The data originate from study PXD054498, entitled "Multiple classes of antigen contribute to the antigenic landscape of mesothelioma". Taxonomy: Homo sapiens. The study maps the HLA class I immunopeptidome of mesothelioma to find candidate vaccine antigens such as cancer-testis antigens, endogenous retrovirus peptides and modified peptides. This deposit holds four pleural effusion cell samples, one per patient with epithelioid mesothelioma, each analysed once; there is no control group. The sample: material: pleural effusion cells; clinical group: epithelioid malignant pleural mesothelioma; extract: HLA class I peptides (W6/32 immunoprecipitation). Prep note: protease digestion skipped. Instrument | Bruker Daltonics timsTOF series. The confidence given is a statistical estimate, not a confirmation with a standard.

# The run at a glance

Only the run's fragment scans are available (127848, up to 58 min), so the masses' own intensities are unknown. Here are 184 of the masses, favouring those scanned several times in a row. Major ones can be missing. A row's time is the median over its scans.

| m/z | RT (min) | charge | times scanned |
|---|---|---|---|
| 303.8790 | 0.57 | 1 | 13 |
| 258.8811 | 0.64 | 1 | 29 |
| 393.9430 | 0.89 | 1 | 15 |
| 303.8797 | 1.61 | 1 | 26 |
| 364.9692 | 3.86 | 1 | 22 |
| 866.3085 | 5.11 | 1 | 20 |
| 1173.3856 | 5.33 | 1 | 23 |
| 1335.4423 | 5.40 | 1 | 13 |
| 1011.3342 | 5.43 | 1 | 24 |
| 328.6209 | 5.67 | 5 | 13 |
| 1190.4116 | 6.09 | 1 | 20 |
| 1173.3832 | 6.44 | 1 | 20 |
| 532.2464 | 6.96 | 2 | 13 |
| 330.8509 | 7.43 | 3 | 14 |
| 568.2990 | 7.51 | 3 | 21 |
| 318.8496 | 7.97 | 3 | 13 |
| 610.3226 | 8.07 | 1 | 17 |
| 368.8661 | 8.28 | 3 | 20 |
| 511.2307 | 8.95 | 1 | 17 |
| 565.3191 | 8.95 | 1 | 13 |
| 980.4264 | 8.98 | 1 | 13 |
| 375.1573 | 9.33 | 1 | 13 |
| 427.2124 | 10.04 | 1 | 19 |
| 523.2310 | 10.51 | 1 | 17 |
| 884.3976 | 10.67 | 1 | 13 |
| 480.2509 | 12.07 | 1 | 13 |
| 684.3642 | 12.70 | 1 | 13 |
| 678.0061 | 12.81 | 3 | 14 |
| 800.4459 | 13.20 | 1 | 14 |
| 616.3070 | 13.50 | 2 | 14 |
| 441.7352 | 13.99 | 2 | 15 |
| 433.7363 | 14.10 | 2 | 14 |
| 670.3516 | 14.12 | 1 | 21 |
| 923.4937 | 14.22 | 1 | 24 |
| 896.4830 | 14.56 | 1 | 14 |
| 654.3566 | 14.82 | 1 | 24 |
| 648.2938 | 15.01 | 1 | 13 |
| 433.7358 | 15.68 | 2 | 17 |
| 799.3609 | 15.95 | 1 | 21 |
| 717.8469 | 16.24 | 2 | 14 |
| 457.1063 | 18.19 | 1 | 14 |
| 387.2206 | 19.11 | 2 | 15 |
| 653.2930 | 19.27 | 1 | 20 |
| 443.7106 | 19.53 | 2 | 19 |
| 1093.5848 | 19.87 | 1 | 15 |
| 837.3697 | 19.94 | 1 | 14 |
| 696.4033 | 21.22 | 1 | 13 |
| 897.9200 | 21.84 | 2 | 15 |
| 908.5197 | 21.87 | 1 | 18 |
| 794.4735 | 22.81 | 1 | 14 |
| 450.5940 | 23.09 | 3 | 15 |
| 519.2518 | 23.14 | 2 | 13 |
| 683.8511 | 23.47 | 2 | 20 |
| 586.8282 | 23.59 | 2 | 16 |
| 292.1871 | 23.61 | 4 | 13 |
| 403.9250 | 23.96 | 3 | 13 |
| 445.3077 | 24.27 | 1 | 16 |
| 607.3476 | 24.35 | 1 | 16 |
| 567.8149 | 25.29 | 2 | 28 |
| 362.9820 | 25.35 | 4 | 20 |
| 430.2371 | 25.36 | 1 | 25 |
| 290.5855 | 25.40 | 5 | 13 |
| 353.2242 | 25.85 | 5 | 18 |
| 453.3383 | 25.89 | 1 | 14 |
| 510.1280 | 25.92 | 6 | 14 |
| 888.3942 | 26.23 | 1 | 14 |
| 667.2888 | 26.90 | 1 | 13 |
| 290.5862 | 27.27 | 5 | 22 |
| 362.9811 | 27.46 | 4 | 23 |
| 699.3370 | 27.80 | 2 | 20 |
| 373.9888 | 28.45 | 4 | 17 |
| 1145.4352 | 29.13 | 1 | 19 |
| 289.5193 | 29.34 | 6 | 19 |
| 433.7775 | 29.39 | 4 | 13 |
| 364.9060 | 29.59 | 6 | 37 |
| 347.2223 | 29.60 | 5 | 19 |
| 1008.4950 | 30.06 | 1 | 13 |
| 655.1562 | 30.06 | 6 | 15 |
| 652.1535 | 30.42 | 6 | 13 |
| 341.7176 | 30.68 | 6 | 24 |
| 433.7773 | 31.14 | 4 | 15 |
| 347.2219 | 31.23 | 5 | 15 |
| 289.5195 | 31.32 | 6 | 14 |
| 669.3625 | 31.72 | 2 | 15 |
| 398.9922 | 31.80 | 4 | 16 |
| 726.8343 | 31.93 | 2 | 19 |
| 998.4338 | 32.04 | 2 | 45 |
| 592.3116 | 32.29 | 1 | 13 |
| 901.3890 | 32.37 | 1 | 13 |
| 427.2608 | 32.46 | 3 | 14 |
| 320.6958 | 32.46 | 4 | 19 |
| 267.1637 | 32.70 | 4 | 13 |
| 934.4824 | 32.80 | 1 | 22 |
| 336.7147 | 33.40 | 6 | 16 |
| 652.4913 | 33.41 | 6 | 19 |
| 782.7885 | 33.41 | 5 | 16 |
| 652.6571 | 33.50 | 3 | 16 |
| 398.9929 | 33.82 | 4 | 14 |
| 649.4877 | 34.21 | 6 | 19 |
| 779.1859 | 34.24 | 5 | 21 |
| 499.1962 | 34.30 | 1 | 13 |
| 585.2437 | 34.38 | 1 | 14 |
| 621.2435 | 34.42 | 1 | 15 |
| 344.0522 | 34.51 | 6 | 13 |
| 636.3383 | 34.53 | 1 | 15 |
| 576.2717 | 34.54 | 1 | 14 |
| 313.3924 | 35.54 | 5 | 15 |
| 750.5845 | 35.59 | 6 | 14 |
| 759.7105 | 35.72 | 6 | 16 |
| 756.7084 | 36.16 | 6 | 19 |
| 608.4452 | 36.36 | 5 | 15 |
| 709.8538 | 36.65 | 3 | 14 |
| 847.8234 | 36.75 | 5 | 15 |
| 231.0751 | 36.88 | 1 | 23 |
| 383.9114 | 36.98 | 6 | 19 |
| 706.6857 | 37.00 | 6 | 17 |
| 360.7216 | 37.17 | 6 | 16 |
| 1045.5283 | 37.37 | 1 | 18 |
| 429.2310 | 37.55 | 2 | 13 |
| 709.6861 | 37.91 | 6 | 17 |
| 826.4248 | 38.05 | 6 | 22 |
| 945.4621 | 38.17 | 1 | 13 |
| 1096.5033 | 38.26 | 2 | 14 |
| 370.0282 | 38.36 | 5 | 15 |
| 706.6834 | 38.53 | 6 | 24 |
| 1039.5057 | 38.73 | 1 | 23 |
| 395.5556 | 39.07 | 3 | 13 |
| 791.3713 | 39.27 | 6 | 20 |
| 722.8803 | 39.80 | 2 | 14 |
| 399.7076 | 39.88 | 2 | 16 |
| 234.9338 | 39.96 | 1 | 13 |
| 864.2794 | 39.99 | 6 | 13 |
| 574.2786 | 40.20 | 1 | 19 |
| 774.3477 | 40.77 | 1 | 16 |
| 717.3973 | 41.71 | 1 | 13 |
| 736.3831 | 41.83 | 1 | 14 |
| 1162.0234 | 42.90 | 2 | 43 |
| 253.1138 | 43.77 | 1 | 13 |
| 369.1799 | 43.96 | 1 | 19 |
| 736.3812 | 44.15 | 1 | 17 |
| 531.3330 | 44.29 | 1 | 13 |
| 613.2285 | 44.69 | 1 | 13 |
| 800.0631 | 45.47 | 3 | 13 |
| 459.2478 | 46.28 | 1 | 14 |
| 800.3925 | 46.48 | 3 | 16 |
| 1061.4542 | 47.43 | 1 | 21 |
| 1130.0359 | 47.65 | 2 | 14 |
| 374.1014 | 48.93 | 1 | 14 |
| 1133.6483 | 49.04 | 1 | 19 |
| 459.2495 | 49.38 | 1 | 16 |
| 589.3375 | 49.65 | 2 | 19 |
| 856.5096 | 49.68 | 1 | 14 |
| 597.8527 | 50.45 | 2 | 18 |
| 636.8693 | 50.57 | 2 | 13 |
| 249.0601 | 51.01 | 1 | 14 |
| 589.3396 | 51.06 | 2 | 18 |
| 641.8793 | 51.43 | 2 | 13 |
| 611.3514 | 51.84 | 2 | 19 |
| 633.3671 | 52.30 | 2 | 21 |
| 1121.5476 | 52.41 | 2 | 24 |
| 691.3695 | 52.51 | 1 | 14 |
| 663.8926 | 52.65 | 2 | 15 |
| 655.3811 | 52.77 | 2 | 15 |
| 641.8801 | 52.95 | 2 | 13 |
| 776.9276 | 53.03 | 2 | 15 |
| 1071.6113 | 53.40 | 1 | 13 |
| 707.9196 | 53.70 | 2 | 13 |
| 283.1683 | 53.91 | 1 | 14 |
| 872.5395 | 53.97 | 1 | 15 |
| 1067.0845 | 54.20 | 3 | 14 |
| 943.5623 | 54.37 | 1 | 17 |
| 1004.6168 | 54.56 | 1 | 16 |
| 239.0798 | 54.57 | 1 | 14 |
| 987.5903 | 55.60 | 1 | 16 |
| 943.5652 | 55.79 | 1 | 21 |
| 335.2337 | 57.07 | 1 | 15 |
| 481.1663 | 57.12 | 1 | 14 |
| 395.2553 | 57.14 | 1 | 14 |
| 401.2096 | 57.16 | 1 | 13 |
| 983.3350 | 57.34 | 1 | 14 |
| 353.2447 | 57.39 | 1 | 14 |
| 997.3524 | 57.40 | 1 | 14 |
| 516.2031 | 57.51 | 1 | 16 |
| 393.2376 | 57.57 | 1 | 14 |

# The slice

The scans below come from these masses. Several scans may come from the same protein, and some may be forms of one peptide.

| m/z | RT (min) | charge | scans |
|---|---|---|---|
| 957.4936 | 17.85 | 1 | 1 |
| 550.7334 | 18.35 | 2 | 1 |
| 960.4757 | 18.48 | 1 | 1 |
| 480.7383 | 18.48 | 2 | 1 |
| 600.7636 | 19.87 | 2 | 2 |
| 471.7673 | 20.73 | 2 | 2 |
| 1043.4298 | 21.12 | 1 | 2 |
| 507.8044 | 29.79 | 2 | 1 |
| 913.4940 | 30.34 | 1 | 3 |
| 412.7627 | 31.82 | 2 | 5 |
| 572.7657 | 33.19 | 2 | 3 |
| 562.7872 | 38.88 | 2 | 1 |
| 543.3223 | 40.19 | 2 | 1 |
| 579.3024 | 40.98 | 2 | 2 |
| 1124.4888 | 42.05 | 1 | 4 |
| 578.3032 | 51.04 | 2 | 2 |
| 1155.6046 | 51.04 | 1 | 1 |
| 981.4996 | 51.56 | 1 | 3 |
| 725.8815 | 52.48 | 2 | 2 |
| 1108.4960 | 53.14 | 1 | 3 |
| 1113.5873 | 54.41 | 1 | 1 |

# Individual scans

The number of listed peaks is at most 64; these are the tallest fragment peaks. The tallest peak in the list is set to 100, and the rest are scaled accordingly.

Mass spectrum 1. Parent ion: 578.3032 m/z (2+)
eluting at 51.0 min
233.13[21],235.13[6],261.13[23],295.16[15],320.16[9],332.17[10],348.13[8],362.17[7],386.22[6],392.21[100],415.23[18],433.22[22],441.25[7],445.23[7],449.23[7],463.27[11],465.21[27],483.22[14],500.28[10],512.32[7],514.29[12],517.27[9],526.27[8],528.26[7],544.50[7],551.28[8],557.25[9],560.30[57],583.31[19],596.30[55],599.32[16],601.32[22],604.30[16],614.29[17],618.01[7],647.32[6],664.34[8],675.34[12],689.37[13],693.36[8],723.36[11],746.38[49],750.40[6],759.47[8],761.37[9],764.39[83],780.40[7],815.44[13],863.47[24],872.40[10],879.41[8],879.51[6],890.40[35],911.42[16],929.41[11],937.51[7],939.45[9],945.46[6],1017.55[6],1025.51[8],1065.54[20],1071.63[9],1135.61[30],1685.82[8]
Top candidate: IFATYPAPYL
Confidence: secure
Source protein: Aquaporin-9 (AQP9, O43315) (or a close relative)
Peak identities: 295.16 (y2), 320.16 (internal FAT), 362.17 (internal TYP), 392.21 (y3), 415.23 (b4-H2O), 445.23 (y4-H2O), 463.27 (y4), 483.22 (internal FATY), 560.30 (y5), 596.30 (b5), 675.34 (b6-H2O), 693.36 (b6), 723.36 (y6), 746.38 (b7-H2O), 764.39 (b7)

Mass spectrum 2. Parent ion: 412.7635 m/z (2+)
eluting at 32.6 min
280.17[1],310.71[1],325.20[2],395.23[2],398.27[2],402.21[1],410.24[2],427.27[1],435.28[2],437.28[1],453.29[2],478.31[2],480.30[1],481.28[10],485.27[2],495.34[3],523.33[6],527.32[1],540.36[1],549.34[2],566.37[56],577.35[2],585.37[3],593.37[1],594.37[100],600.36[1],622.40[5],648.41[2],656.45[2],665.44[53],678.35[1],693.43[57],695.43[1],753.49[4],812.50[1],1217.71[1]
Top candidate: APAAVALVL
Confidence: secure
Source protein: Tumor suppressor ARF (CDKN2A, Q8N726)
Peak identities: 410.24 (b5), 453.29 (a6), 481.28 (b6), 523.33 (internal PAAVAL), 566.37 (a7), 594.37 (b7), 665.44 (a8), 693.43 (b8), 753.49 (y8)

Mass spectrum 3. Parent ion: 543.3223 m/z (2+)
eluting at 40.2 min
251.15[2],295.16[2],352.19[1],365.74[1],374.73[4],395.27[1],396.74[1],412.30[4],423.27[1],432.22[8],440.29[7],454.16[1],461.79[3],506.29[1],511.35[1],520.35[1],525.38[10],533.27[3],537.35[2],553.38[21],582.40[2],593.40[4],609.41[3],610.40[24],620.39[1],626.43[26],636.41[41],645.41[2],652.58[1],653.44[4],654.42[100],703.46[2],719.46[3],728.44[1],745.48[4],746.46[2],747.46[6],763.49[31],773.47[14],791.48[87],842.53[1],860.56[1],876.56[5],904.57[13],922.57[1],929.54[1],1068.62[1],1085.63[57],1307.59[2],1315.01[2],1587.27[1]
Top candidate: RLGILTHLY
Confidence: secure
Source protein: N-acetyl-D-glucosamine kinase (NAGK, Q9UJ70)
Peak identities: 251.15 (internal HL), 352.19 (internal LTH), 412.30 (a4), 423.27 (b4-NH3), 432.22 (y3), 440.29 (b4), 525.38 (a5), 533.27 (y4), 553.38 (b5), 626.43 (a6), 636.41 (b6-H2O), 654.42 (b6), 763.49 (a7), 773.47 (b7-H2O), 791.48 (b7), 876.56 (a8), 904.57 (b8), 929.54 (y8), 1085.63 (precursor)

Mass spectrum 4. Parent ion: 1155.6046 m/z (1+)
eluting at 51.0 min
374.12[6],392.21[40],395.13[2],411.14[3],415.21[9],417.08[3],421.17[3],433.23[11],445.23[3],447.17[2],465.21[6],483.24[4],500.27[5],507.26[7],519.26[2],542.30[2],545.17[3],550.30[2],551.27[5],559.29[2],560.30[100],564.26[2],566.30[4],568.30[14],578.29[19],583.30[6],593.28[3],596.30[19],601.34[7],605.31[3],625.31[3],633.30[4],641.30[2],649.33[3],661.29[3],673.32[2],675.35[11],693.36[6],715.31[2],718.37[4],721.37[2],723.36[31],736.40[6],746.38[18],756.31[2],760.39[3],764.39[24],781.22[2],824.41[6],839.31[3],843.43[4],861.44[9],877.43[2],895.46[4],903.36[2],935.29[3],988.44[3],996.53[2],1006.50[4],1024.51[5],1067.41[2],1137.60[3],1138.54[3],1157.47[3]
Same neutral mass as scan 1, at another charge and at about the same time. The peaks in common include that scan's b5, b6, b7, y3, y5 and y6.
Top candidate: IFATYPAPYL
Confidence: secure
Source protein: Aquaporin-9 (AQP9, O43315) (or a close relative)
Peak identities: 392.21 (y3), 445.23 (y4-H2O), 560.30 (y5), 568.30 (a5), 578.29 (b5-H2O), 596.30 (b5), 675.35 (b6-H2O), 693.36 (b6), 723.36 (y6), 736.40 (a7), 746.38 (b7-H2O), 764.39 (b7), 824.41 (y7), 843.43 (b8-H2O), 861.44 (b8), 877.43 (y8-H2O), 895.46 (y8), 996.53 (a9), 1006.50 (b9-H2O), 1024.51 (b9), 1137.60 (precursor-H2O)

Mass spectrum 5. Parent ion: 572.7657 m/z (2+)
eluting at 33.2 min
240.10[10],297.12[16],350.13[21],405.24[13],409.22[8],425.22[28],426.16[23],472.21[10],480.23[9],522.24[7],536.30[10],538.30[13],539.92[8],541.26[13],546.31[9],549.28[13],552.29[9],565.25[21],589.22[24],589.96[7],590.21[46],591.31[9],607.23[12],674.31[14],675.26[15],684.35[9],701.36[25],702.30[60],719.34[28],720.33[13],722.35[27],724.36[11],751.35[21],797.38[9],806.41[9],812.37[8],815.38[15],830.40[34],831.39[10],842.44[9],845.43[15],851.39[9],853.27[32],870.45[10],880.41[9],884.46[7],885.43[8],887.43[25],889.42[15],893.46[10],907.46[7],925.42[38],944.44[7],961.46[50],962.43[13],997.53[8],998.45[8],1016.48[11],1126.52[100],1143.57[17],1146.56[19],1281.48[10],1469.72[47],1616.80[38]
Top candidate: QEGEYIKMF
Confidence: secure
Source protein: Echinoderm microtubule-associated protein-like 4 (EML4, Q9HC35)
Peak identities: 240.10 (b2-H2O), 297.12 (y2), 350.13 (internal GEY), 405.24 (internal YIK), 425.22 (y3), 426.16 (b4-H2O), 538.30 (y4), 589.22 (b5-H2O), 590.21 (b5-NH3), 607.23 (b5), 684.35 (y5-NH3), 701.36 (y5), 702.30 (b6-H2O), 720.33 (b6), 812.37 (y6-H2O), 830.40 (y6), 831.39 (b7-NH3), 887.43 (y7), 961.46 (b8-H2O), 962.43 (b8-NH3), 998.45 (y8-H2O), 1016.48 (y8)

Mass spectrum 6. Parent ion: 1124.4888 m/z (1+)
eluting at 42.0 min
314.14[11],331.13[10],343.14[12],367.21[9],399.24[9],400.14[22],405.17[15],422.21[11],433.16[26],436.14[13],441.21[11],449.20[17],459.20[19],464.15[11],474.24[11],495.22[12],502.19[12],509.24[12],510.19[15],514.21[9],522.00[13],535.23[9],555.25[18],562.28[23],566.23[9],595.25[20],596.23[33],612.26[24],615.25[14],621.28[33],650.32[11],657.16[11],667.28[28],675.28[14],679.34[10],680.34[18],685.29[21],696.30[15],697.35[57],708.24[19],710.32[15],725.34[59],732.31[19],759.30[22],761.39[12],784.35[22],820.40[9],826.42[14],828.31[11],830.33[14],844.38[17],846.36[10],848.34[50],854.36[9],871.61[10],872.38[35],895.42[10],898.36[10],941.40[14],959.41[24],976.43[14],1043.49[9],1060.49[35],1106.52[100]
Top candidate: IYYDGLM[+15.9949]SF
Confidence: secure
Source protein: Aquaporin-9 (AQP9, O43315)
Peak identities: 400.14 (y3), 405.17 (internal GLM[+15.9949]S), 449.20 (internal YDGL), 495.22 (y4-H2O), 555.25 (b4), 612.26 (b5), 621.28 (y6-CH4SO), 667.28 (y6-H2O), 685.29 (y6), 697.35 (a6), 725.34 (b6), 784.35 (y7-CH4SO), 830.33 (y7-H2O), 844.38 (a7), 848.34 (y7), 854.36 (b7-H2O), 872.38 (b7), 895.42 (b8-CH4SO), 941.40 (b8-H2O), 959.41 (b8), 1060.49 (precursor-CH4SO), 1106.52 (precursor-H2O)

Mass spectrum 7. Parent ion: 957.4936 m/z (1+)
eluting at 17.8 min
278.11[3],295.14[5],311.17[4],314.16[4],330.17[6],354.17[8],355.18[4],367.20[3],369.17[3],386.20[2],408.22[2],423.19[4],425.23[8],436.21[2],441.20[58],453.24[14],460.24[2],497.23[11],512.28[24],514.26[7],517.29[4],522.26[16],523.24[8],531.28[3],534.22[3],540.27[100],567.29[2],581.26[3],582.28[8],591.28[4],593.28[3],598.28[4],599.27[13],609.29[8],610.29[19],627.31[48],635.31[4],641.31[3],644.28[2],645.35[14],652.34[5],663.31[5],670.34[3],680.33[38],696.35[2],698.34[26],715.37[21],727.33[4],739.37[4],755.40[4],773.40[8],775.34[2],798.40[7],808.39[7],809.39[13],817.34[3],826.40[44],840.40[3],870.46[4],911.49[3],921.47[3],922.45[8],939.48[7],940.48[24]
Top candidate: SPQQVSAQL
Confidence: secure
Source protein: Transcriptional regulator QRICH1 (QRICH1, Q2TAL8)
Peak identities: 354.17 (internal PQQ), 355.18 (internal PQQ isotope), 386.20 (internal QVSA), 423.19 (b4-H2O), 441.20 (b4), 453.24 (internal PQQV), 512.28 (a5), 517.29 (y5), 522.26 (b5-H2O), 523.24 (b5-NH3), 540.27 (b5), 609.29 (b6-H2O), 627.31 (b6), 645.35 (y6), 670.34 (a7), 680.33 (b7-H2O), 698.34 (b7), 755.40 (y7-H2O), 773.40 (y7), 798.40 (a8), 808.39 (b8-H2O), 826.40 (b8), 870.46 (y8), 939.48 (precursor-H2O)

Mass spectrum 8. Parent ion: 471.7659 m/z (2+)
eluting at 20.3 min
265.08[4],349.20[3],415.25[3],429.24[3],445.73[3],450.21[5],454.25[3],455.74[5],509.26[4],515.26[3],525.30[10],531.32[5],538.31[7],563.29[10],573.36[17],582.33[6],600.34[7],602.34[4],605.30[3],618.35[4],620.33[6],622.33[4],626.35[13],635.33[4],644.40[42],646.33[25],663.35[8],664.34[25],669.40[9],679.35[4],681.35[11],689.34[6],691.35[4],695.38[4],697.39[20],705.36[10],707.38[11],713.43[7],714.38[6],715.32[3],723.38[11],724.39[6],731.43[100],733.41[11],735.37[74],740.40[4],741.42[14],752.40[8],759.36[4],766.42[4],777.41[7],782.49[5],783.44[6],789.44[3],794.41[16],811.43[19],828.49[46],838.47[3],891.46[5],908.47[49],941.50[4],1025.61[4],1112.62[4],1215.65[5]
Top candidate: NPSARLTAL
Confidence: probable
Source protein: Activin receptor type-1-like (ACVRL1, P37023) (or a close relative)
Peak identities: 525.30 (internal PSARL), 573.36 (y5), 626.35 (internal PSARLT), 644.40 (y6), 723.38 (b7-NH3), 731.43 (y7), 740.40 (b7), 783.44 (a8), 794.41 (b8-NH3), 811.43 (b8), 828.49 (y8)

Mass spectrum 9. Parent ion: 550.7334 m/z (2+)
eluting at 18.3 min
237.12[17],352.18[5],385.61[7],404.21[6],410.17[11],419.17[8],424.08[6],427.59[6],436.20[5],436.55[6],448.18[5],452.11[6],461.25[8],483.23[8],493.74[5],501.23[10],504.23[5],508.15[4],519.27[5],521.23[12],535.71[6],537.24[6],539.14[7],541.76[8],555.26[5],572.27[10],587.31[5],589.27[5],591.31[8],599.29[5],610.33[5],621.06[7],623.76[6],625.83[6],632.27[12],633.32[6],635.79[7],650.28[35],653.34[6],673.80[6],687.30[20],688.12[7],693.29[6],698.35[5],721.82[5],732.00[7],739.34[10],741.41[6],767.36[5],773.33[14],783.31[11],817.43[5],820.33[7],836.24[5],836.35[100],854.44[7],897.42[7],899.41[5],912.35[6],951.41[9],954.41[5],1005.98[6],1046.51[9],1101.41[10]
Top candidate: TYWEGKADM
Confidence: secure
Source protein: Threonine--tRNA ligase 1, cytoplasmic (TARS1, P26639)
Peak identities: 237.12 (a2), 410.17 (y7-NH3++), 504.23 (y5-NH3), 521.23 (y5), 632.27 (y6-H2O), 650.28 (y6), 836.35 (y7), 951.41 (b8)

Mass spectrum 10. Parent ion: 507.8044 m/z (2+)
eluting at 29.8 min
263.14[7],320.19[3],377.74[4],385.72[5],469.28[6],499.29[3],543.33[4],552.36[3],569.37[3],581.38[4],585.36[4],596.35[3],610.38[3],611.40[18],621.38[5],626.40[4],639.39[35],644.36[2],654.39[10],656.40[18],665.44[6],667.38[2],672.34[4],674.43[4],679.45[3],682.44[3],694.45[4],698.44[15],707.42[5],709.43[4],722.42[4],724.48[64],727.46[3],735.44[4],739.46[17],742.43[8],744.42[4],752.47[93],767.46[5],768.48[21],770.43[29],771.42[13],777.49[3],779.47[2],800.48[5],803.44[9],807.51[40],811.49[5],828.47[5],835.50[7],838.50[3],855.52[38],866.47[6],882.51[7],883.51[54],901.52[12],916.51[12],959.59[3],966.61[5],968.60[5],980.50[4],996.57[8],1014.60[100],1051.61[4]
Top candidate: SPRKGLLML
Confidence: probable
Source protein: Activin receptor type-1-like (ACVRL1, P37023)
Peak identities: 263.14 (y2), 320.19 (b6++), 469.28 (b4), 499.29 (precursor-NH3++), 552.36 (internal PRKGL), 611.40 (a6), 621.38 (b6-H2O), 639.39 (b6), 665.44 (internal PRKGLL), 674.43 (y6), 724.48 (a7), 735.44 (b7-NH3), 752.47 (b7), 855.52 (a8), 866.47 (b8-NH3), 883.51 (b8), 1014.60 (precursor)

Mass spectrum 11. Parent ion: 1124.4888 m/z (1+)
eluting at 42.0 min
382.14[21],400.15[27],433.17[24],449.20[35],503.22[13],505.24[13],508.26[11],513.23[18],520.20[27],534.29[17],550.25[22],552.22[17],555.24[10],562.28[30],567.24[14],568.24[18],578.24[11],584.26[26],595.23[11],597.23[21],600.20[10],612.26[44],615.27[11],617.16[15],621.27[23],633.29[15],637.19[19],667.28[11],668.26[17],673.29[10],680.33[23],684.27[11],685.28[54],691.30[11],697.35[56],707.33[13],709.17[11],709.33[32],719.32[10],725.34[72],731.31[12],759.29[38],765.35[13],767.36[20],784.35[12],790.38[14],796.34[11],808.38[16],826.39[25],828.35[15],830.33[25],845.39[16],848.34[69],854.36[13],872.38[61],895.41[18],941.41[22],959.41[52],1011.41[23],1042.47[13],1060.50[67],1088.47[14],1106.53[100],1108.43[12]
The same precursor as scan 6 and at about the same time. Recurring here: that scan's b4, b5, b6, b7, b8, y3, y6 and y7.
Top candidate: IYYDGLM[+15.9949]SF
Confidence: secure
Source protein: Aquaporin-9 (AQP9, O43315)
Peak identities: 382.14 (y3-H2O), 400.15 (y3), 433.17 (internal DGLM[+15.9949]), 449.20 (internal YDGL), 513.23 (y4), 555.24 (b4), 584.26 (a5), 612.26 (b5), 685.28 (y6), 697.35 (a6), 707.33 (b6-H2O), 725.34 (b6), 784.35 (y7-CH4SO), 808.38 (b7-CH4SO), 830.33 (y7-H2O), 848.34 (y7), 872.38 (b7), 895.41 (b8-CH4SO), 941.41 (b8-H2O), 959.41 (b8), 1011.41 (y8), 1060.50 (precursor-CH4SO)

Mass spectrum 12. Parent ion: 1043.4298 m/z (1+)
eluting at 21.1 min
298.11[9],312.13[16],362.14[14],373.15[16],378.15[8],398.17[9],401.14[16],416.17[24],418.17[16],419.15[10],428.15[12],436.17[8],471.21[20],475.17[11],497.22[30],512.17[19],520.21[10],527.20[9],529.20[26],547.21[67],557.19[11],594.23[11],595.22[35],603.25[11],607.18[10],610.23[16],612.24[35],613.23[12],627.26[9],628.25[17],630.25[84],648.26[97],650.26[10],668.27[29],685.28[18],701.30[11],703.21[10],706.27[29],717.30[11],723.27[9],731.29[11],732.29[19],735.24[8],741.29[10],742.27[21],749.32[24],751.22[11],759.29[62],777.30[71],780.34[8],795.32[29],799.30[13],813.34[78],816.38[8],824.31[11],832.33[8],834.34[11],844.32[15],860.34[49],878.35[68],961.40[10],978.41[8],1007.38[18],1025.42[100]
Top candidate: TEQGMTETF
Confidence: secure
Source protein: RNA-splicing ligase RtcB homolog (RTCB, Q9Y3I0)
Peak identities: 362.14 (internal MTE), 398.17 (b4-H2O), 416.17 (b4), 418.17 (internal QGMT), 419.15 (internal GMTE), 497.22 (y4), 529.20 (b5-H2O), 547.21 (b5), 628.25 (y5), 630.25 (b6-H2O), 648.26 (b6), 685.28 (y6), 749.32 (a7), 759.29 (b7-H2O), 777.30 (b7), 795.32 (y7-H2O), 813.34 (y7), 860.34 (b8-H2O), 878.35 (b8), 1025.42 (precursor-H2O)

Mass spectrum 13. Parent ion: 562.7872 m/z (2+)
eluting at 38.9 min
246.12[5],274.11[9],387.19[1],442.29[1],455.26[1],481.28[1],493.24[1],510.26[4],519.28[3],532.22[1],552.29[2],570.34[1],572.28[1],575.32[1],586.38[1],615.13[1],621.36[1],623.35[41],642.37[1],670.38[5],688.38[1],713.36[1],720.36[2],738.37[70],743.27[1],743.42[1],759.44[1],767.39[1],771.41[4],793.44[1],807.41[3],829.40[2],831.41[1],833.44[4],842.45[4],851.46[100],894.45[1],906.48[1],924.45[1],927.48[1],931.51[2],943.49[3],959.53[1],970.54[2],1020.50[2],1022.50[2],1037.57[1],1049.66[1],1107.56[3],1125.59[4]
Top candidate: SWIDLRATY
Confidence: secure
Source protein: ERI1 exoribonuclease 2 (ERI2, A8K979)
Peak identities: 246.12 (a2), 274.11 (b2), 493.24 (y4-NH3), 510.26 (y4), 519.28 (y8++), 623.35 (y5), 720.36 (y6-H2O), 738.37 (y6), 743.42 (a6), 771.41 (b6), 833.44 (y7-H2O), 842.45 (b7), 851.46 (y7), 943.49 (b8), 1020.50 (y8-NH3)

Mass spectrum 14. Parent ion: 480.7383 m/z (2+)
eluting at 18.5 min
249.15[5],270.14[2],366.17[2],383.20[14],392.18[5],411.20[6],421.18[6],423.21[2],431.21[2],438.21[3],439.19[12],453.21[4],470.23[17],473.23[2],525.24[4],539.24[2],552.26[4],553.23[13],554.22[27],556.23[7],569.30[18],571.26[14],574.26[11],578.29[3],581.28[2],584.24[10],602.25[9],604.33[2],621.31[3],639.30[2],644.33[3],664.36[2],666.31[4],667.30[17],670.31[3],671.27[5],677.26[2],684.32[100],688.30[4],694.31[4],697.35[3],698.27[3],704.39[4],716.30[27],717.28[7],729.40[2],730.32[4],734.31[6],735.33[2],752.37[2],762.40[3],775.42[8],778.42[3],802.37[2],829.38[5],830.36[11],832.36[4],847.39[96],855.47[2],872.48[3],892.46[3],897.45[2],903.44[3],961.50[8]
Top candidate: IYDVSHNI
Confidence: secure
Source protein: RNA-splicing ligase RtcB homolog (RTCB, Q9Y3I0)
Peak identities: 249.15 (a2), 366.17 (y3-NH3), 383.20 (y3), 392.18 (b3), 438.21 (internal VSHN), 439.19 (internal DVSH), 453.21 (y4-NH3), 470.23 (y4), 473.23 (b4-H2O), 552.26 (y5-NH3), 569.30 (y5), 578.29 (b5), 666.31 (y6-H2O), 667.30 (y6-NH3), 684.32 (y6), 829.38 (b7), 830.36 (y7-NH3), 847.39 (y7)

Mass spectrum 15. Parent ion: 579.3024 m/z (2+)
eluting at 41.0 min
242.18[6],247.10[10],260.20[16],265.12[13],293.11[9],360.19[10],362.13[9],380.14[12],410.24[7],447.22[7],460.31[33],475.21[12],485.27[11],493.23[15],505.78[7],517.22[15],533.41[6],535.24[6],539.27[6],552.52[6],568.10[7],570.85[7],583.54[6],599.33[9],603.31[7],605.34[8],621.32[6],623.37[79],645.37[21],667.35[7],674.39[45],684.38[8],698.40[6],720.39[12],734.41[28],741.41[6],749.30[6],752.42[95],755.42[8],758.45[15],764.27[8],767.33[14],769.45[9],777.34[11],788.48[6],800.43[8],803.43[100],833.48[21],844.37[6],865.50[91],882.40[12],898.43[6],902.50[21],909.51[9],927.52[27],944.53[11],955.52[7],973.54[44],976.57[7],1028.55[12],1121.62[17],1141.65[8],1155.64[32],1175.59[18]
Top candidate: EYLEYSLKL
Confidence: secure
Source protein: Guanylate-binding protein 3 (GBP3, Q9H0R5)
Peak identities: 242.18 (y2-H2O), 260.20 (y2), 265.12 (a2), 293.11 (b2), 362.13 (internal EYS-H2O), 380.14 (internal EYS), 460.31 (y4), 493.23 (internal LEYS), 505.78 (y8-H2O++), 517.22 (b4-H2O), 535.24 (b4), 605.34 (y5-H2O), 623.37 (y5), 734.41 (y6-H2O), 752.42 (y6), 767.33 (b6-H2O), 865.50 (y7), 898.43 (b7), 1028.55 (y8)

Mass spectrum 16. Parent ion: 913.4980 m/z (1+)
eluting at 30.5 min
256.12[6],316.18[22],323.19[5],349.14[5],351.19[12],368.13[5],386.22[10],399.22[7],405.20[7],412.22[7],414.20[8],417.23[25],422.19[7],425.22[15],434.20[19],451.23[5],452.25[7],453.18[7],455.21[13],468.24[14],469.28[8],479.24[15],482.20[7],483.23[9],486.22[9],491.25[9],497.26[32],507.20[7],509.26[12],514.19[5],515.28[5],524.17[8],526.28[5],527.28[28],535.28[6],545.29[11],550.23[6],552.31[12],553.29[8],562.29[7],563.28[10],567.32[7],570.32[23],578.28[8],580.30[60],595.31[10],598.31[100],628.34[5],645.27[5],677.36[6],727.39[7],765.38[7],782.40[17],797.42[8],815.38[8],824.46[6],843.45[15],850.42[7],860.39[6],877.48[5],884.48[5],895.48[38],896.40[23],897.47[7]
Top candidate: APSIQTPSL
Confidence: probable
Competing matches: SPALQTPSL [outside chance]
Different peptides fit this precursor.
Source protein: Transcriptional regulator QRICH1 (QRICH1, Q2TAL8)
Peak identities, assuming the first: 256.12 (b3), 316.18 (y3), 351.19 (b4-H2O), 399.22 (y4-H2O), 417.23 (y4), 469.28 (a5), 479.24 (b5-H2O), 497.26 (b5), 527.28 (y5-H2O), 545.29 (y5), 570.32 (a6), 580.30 (b6-H2O), 598.31 (b6), 677.36 (b7-H2O), 727.39 (y7-H2O), 765.38 (b8-NH3), 782.40 (b8), 824.46 (y8-H2O), 895.48 (precursor-H2O)

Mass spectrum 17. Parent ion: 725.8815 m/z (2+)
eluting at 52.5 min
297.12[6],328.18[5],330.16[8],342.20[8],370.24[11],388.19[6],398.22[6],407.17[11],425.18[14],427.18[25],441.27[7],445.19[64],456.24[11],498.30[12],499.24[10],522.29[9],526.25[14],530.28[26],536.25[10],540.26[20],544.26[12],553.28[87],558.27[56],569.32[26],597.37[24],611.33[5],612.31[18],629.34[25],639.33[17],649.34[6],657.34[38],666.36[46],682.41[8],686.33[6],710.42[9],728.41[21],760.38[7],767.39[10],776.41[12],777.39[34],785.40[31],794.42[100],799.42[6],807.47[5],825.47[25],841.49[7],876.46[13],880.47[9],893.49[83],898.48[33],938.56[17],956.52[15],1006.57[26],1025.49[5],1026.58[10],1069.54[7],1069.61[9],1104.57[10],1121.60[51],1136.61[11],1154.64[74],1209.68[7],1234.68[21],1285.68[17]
Top candidate: SEIDLVQIKQMF
Confidence: secure
Source protein: Annexin A7 (ANXA7, P20073)
Peak identities: 297.12 (y2), 328.18 (internal DLV), 330.16 (b3), 342.20 (internal IDL), 370.24 (internal QIK), 388.19 (internal KQM), 407.17 (y3-H2O), 425.18 (y3), 427.18 (b4-H2O), 441.27 (internal IDLV), 445.19 (b4), 456.24 (internal DLVQ), 498.30 (internal QIKQ), 530.28 (a5), 536.25 (y4-NH3), 540.26 (b5-H2O), 553.28 (y4), 558.27 (b5), 629.34 (a6), 639.33 (b6-H2O), 649.34 (y5-NH3), 657.34 (b6), 666.36 (y5), 767.39 (b7-H2O), 777.39 (y6-NH3), 785.40 (b7), 794.42 (y6), 876.46 (y7-NH3), 880.47 (b8-H2O), 893.49 (y7), 898.48 (b8), 1006.57 (y8), 1026.58 (b9), 1104.57 (y9-NH3), 1121.60 (y9), 1136.61 (b10-H2O), 1154.64 (b10), 1234.68 (y10), 1285.68 (b11)

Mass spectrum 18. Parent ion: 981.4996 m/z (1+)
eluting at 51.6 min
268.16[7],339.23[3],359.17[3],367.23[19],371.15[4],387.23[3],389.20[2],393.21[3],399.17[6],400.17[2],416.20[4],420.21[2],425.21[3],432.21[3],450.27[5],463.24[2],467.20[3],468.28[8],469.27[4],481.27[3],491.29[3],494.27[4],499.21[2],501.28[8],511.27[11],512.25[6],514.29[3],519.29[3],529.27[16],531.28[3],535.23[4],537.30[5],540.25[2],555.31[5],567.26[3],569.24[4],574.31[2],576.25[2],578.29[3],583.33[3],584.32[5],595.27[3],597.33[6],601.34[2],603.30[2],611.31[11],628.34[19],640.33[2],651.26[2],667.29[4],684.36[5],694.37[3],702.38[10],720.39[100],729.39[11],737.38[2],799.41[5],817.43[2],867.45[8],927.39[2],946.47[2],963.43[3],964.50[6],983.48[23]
Top candidate: NFPGIVTSF
Confidence: secure
Source protein: Sugar transporter SWEET1 (SLC50A1, Q9BRV3)
Peak identities: 359.17 (b3), 367.23 (internal PGIV), 399.17 (b4-NH3), 400.17 (b4-NH3 isotope), 468.28 (internal PGIVT), 469.27 (internal PGIVT isotope), 501.28 (a5), 512.25 (b5-NH3), 529.27 (b5), 555.31 (internal PGIVTS), 611.31 (b6-NH3), 628.34 (b6), 702.38 (y7-H2O), 720.39 (y7), 729.39 (b7), 867.45 (y8)

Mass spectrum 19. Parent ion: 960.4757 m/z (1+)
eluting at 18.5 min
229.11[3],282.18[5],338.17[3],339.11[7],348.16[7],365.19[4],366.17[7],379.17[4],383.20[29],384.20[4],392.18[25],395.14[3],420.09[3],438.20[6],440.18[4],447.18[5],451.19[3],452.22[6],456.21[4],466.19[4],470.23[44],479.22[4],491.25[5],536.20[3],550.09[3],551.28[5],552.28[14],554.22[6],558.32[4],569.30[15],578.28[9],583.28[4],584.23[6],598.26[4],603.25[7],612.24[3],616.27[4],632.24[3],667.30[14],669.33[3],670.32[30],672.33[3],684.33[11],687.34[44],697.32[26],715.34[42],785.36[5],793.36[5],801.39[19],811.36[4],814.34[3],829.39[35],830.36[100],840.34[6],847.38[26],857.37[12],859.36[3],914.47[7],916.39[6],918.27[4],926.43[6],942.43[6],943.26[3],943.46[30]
Same neutral mass as scan 14, at another charge and at about the same time. Recurring here: that scan's b3, b5, b7, y3, y4, y5, y6 and y7.
Top candidate: IYDVSHNI
Confidence: secure
Source protein: RNA-splicing ligase RtcB homolog (RTCB, Q9Y3I0)
Peak identities: 365.19 (y3-H2O), 383.20 (y3), 384.20 (y3 isotope), 392.18 (b3), 452.22 (y4-H2O), 470.23 (y4), 491.25 (b4), 551.28 (y5-H2O), 552.28 (y5-NH3), 569.30 (y5), 578.28 (b5), 667.30 (y6-NH3), 684.33 (y6), 687.34 (a6), 697.32 (b6-H2O), 715.34 (b6), 801.39 (a7), 811.36 (b7-H2O), 829.39 (b7), 830.36 (y7-NH3), 847.38 (y7), 942.43 (precursor-H2O), 943.46 (precursor-NH3)

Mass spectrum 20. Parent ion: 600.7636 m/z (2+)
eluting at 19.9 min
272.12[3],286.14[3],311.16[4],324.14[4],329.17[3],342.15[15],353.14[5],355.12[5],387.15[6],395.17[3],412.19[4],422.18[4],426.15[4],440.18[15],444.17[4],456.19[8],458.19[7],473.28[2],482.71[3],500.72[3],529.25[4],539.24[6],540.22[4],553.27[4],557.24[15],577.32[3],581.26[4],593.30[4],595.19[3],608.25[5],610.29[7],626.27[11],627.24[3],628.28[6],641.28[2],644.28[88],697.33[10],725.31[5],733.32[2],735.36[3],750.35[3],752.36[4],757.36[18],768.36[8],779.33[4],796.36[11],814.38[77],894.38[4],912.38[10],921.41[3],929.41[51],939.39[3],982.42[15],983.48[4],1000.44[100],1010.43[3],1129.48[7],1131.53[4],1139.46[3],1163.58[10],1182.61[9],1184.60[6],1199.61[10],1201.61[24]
Top candidate: AEADGLSTNHW
Confidence: secure
Source protein: N-acetyl-D-glucosamine kinase (NAGK, Q9UJ70)
Peak identities: 272.12 (b3), 286.14 (internal DGL), 324.14 (y2-H2O), 342.15 (y2), 387.15 (b4), 426.15 (b5-H2O), 440.18 (internal STNH), 444.17 (b5), 456.19 (y3), 500.72 (y9++), 529.25 (a6), 539.24 (b6-H2O), 540.22 (y4-NH3), 557.24 (b6), 626.27 (b7-H2O), 627.24 (y5-NH3), 644.28 (b7), 757.36 (y6), 796.36 (y7-H2O), 814.38 (y7), 912.38 (y8-NH3), 929.41 (y8), 982.42 (y9-H2O), 1000.44 (y9), 1129.48 (y10)

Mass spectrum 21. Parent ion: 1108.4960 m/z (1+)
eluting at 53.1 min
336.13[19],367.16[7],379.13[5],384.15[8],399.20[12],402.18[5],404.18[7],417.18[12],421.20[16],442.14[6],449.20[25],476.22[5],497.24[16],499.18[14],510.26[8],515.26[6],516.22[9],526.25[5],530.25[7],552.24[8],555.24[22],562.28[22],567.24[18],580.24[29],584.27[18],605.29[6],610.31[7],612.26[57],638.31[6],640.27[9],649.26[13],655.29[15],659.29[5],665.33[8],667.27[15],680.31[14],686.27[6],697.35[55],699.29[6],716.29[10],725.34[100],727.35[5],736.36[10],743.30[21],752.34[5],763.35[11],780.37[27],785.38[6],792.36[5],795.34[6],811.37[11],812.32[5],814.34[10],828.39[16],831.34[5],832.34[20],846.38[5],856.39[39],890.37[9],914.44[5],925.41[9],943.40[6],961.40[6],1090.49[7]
Relative to scan 6, the neutral mass is about 15.99 Da lighter. The peaks in common include scan 6's b4, b5 and b6. Shifted by that mass: that scan's b7 to 856.39, b8 to 943.40, y3 to 384.15, y7 to 832.34.
Top candidate: IYYDGLMSF
Confidence: secure
Source protein: Aquaporin-9 (AQP9, O43315)
Peak identities: 384.15 (y3), 417.18 (internal DGLM), 449.20 (internal YDGL), 497.24 (y4), 499.18 (internal YYDG), 555.24 (b4), 584.27 (a5), 612.26 (b5), 697.35 (a6), 725.34 (b6), 814.34 (y7-H2O), 828.39 (a7), 832.34 (y7), 856.39 (b7), 925.41 (b8-H2O), 943.40 (b8), 1090.49 (precursor-H2O)

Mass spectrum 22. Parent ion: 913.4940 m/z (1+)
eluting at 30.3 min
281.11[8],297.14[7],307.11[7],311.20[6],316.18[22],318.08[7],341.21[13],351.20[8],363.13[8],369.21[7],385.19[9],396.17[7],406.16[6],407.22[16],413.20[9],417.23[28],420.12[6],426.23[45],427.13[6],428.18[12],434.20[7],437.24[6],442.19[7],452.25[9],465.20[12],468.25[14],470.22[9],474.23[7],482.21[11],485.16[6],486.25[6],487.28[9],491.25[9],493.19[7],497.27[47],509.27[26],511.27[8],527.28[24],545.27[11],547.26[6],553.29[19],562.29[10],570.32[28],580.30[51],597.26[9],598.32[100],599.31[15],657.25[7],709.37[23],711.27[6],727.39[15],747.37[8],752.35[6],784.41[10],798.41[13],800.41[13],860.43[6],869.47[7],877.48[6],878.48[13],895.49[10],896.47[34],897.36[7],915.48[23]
The same precursor as scan 16 and at about the same time. Shared peaks include scan 16's b5, b6, y3 and y4.
Top candidate: APSIQTPSL
Confidence: probable
Source protein: Transcriptional regulator QRICH1 (QRICH1, Q2TAL8)
Peak identities: 316.18 (y3), 341.21 (a4), 351.20 (b4-H2O), 369.21 (b4), 417.23 (y4), 426.23 (internal PSIQ), 497.27 (b5), 527.28 (y5-H2O), 570.32 (a6), 580.30 (b6-H2O), 598.32 (b6), 599.31 (b6 isotope), 727.39 (y7-H2O), 895.49 (precursor-H2O), 896.47 (precursor-NH3)

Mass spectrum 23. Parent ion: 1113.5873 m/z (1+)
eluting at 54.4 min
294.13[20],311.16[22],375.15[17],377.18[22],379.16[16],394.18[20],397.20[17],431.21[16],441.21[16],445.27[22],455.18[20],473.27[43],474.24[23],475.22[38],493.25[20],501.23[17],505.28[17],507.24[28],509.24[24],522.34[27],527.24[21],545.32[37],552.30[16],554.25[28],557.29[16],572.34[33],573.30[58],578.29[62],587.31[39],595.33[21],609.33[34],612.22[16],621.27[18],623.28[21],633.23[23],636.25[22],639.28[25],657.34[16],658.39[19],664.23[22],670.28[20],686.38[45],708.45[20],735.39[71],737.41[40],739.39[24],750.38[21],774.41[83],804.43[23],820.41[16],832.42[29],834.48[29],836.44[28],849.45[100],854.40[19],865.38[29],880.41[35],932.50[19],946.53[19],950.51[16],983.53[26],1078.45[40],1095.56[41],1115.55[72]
Top candidate: VYNPVIYVF
Confidence: secure
Source protein: Opsin-3 (OPN3, Q9H1Y3)
Peak identities: 377.18 (b3), 474.24 (b4), 573.30 (b5), 658.39 (a6), 686.38 (b6), 737.41 (y6), 832.42 (b7-NH3), 849.45 (b7), 1095.56 (precursor-H2O)

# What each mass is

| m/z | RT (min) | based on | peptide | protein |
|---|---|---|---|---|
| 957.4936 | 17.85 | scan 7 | SPQQVSAQL | QRICH1 |
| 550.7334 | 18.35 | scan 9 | TYWEGKADM | TARS1 |
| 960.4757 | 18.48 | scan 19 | IYDVSHNI | RTCB |
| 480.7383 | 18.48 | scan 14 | IYDVSHNI | RTCB |
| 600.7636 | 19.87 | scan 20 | AEADGLSTNHW | NAGK |
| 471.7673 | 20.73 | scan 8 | NPSARLTAL | ACVRL1 (or a close relative) |
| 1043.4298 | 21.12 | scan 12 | TEQGMTETF | RTCB |
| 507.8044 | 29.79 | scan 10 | SPRKGLLML | ACVRL1 |
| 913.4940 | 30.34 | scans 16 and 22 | APSIQTPSL | QRICH1 |
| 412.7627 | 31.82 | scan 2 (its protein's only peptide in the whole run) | APAAVALVL | CDKN2A (rests on one peptide) |
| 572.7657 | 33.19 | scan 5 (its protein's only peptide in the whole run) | QEGEYIKMF | EML4 (rests on one peptide) |
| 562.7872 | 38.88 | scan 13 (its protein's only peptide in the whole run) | SWIDLRATY | ERI2 (rests on one peptide) |
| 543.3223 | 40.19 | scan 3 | RLGILTHLY | NAGK |
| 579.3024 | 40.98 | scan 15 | EYLEYSLKL | GBP3 |
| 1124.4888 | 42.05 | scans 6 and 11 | IYYDGLM[+15.9949]SF | AQP9 |
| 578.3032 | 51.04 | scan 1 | IFATYPAPYL | AQP9 (or a close relative) |
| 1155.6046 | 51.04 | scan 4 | IFATYPAPYL | AQP9 (or a close relative) |
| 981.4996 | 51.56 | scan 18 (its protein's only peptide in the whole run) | NFPGIVTSF | SLC50A1 (rests on one peptide) |
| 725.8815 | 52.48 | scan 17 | SEIDLVQIKQMF | ANXA7 |
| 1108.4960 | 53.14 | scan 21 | IYYDGLMSF | AQP9 |
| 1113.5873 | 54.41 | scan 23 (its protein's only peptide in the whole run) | VYNPVIYVF | OPN3 (rests on one peptide) |

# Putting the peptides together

- Scans 1, 4, 6, 11 and 21: 2 peptides of Aquaporin-9 (AQP9, O43315). These scans cover residues 123-131 and 147-156 of its 295 residues. 1 of the peptides could also come from a close relative.
- Scans 3 and 20: 2 peptides of N-acetyl-D-glucosamine kinase (NAGK, Q9UJ70). These scans cover residues 28-38 and 197-205 of its 344 residues.
- Scans 7, 16 and 22: 2 peptides of Transcriptional regulator QRICH1 (QRICH1, Q2TAL8). These scans cover residues 111-119 and 148-156 of its 776 residues.
- Scans 8 and 10: 2 peptides of Activin receptor type-1-like (ACVRL1, P37023). These scans cover residues 5-13 and 475-483 of its 503 residues. 1 of the peptides could also come from a close relative.
- Scans 12, 14 and 19: 2 peptides of RNA-splicing ligase RtcB homolog (RTCB, Q9Y3I0). These scans cover residues 348-355 and 415-423 of its 505 residues.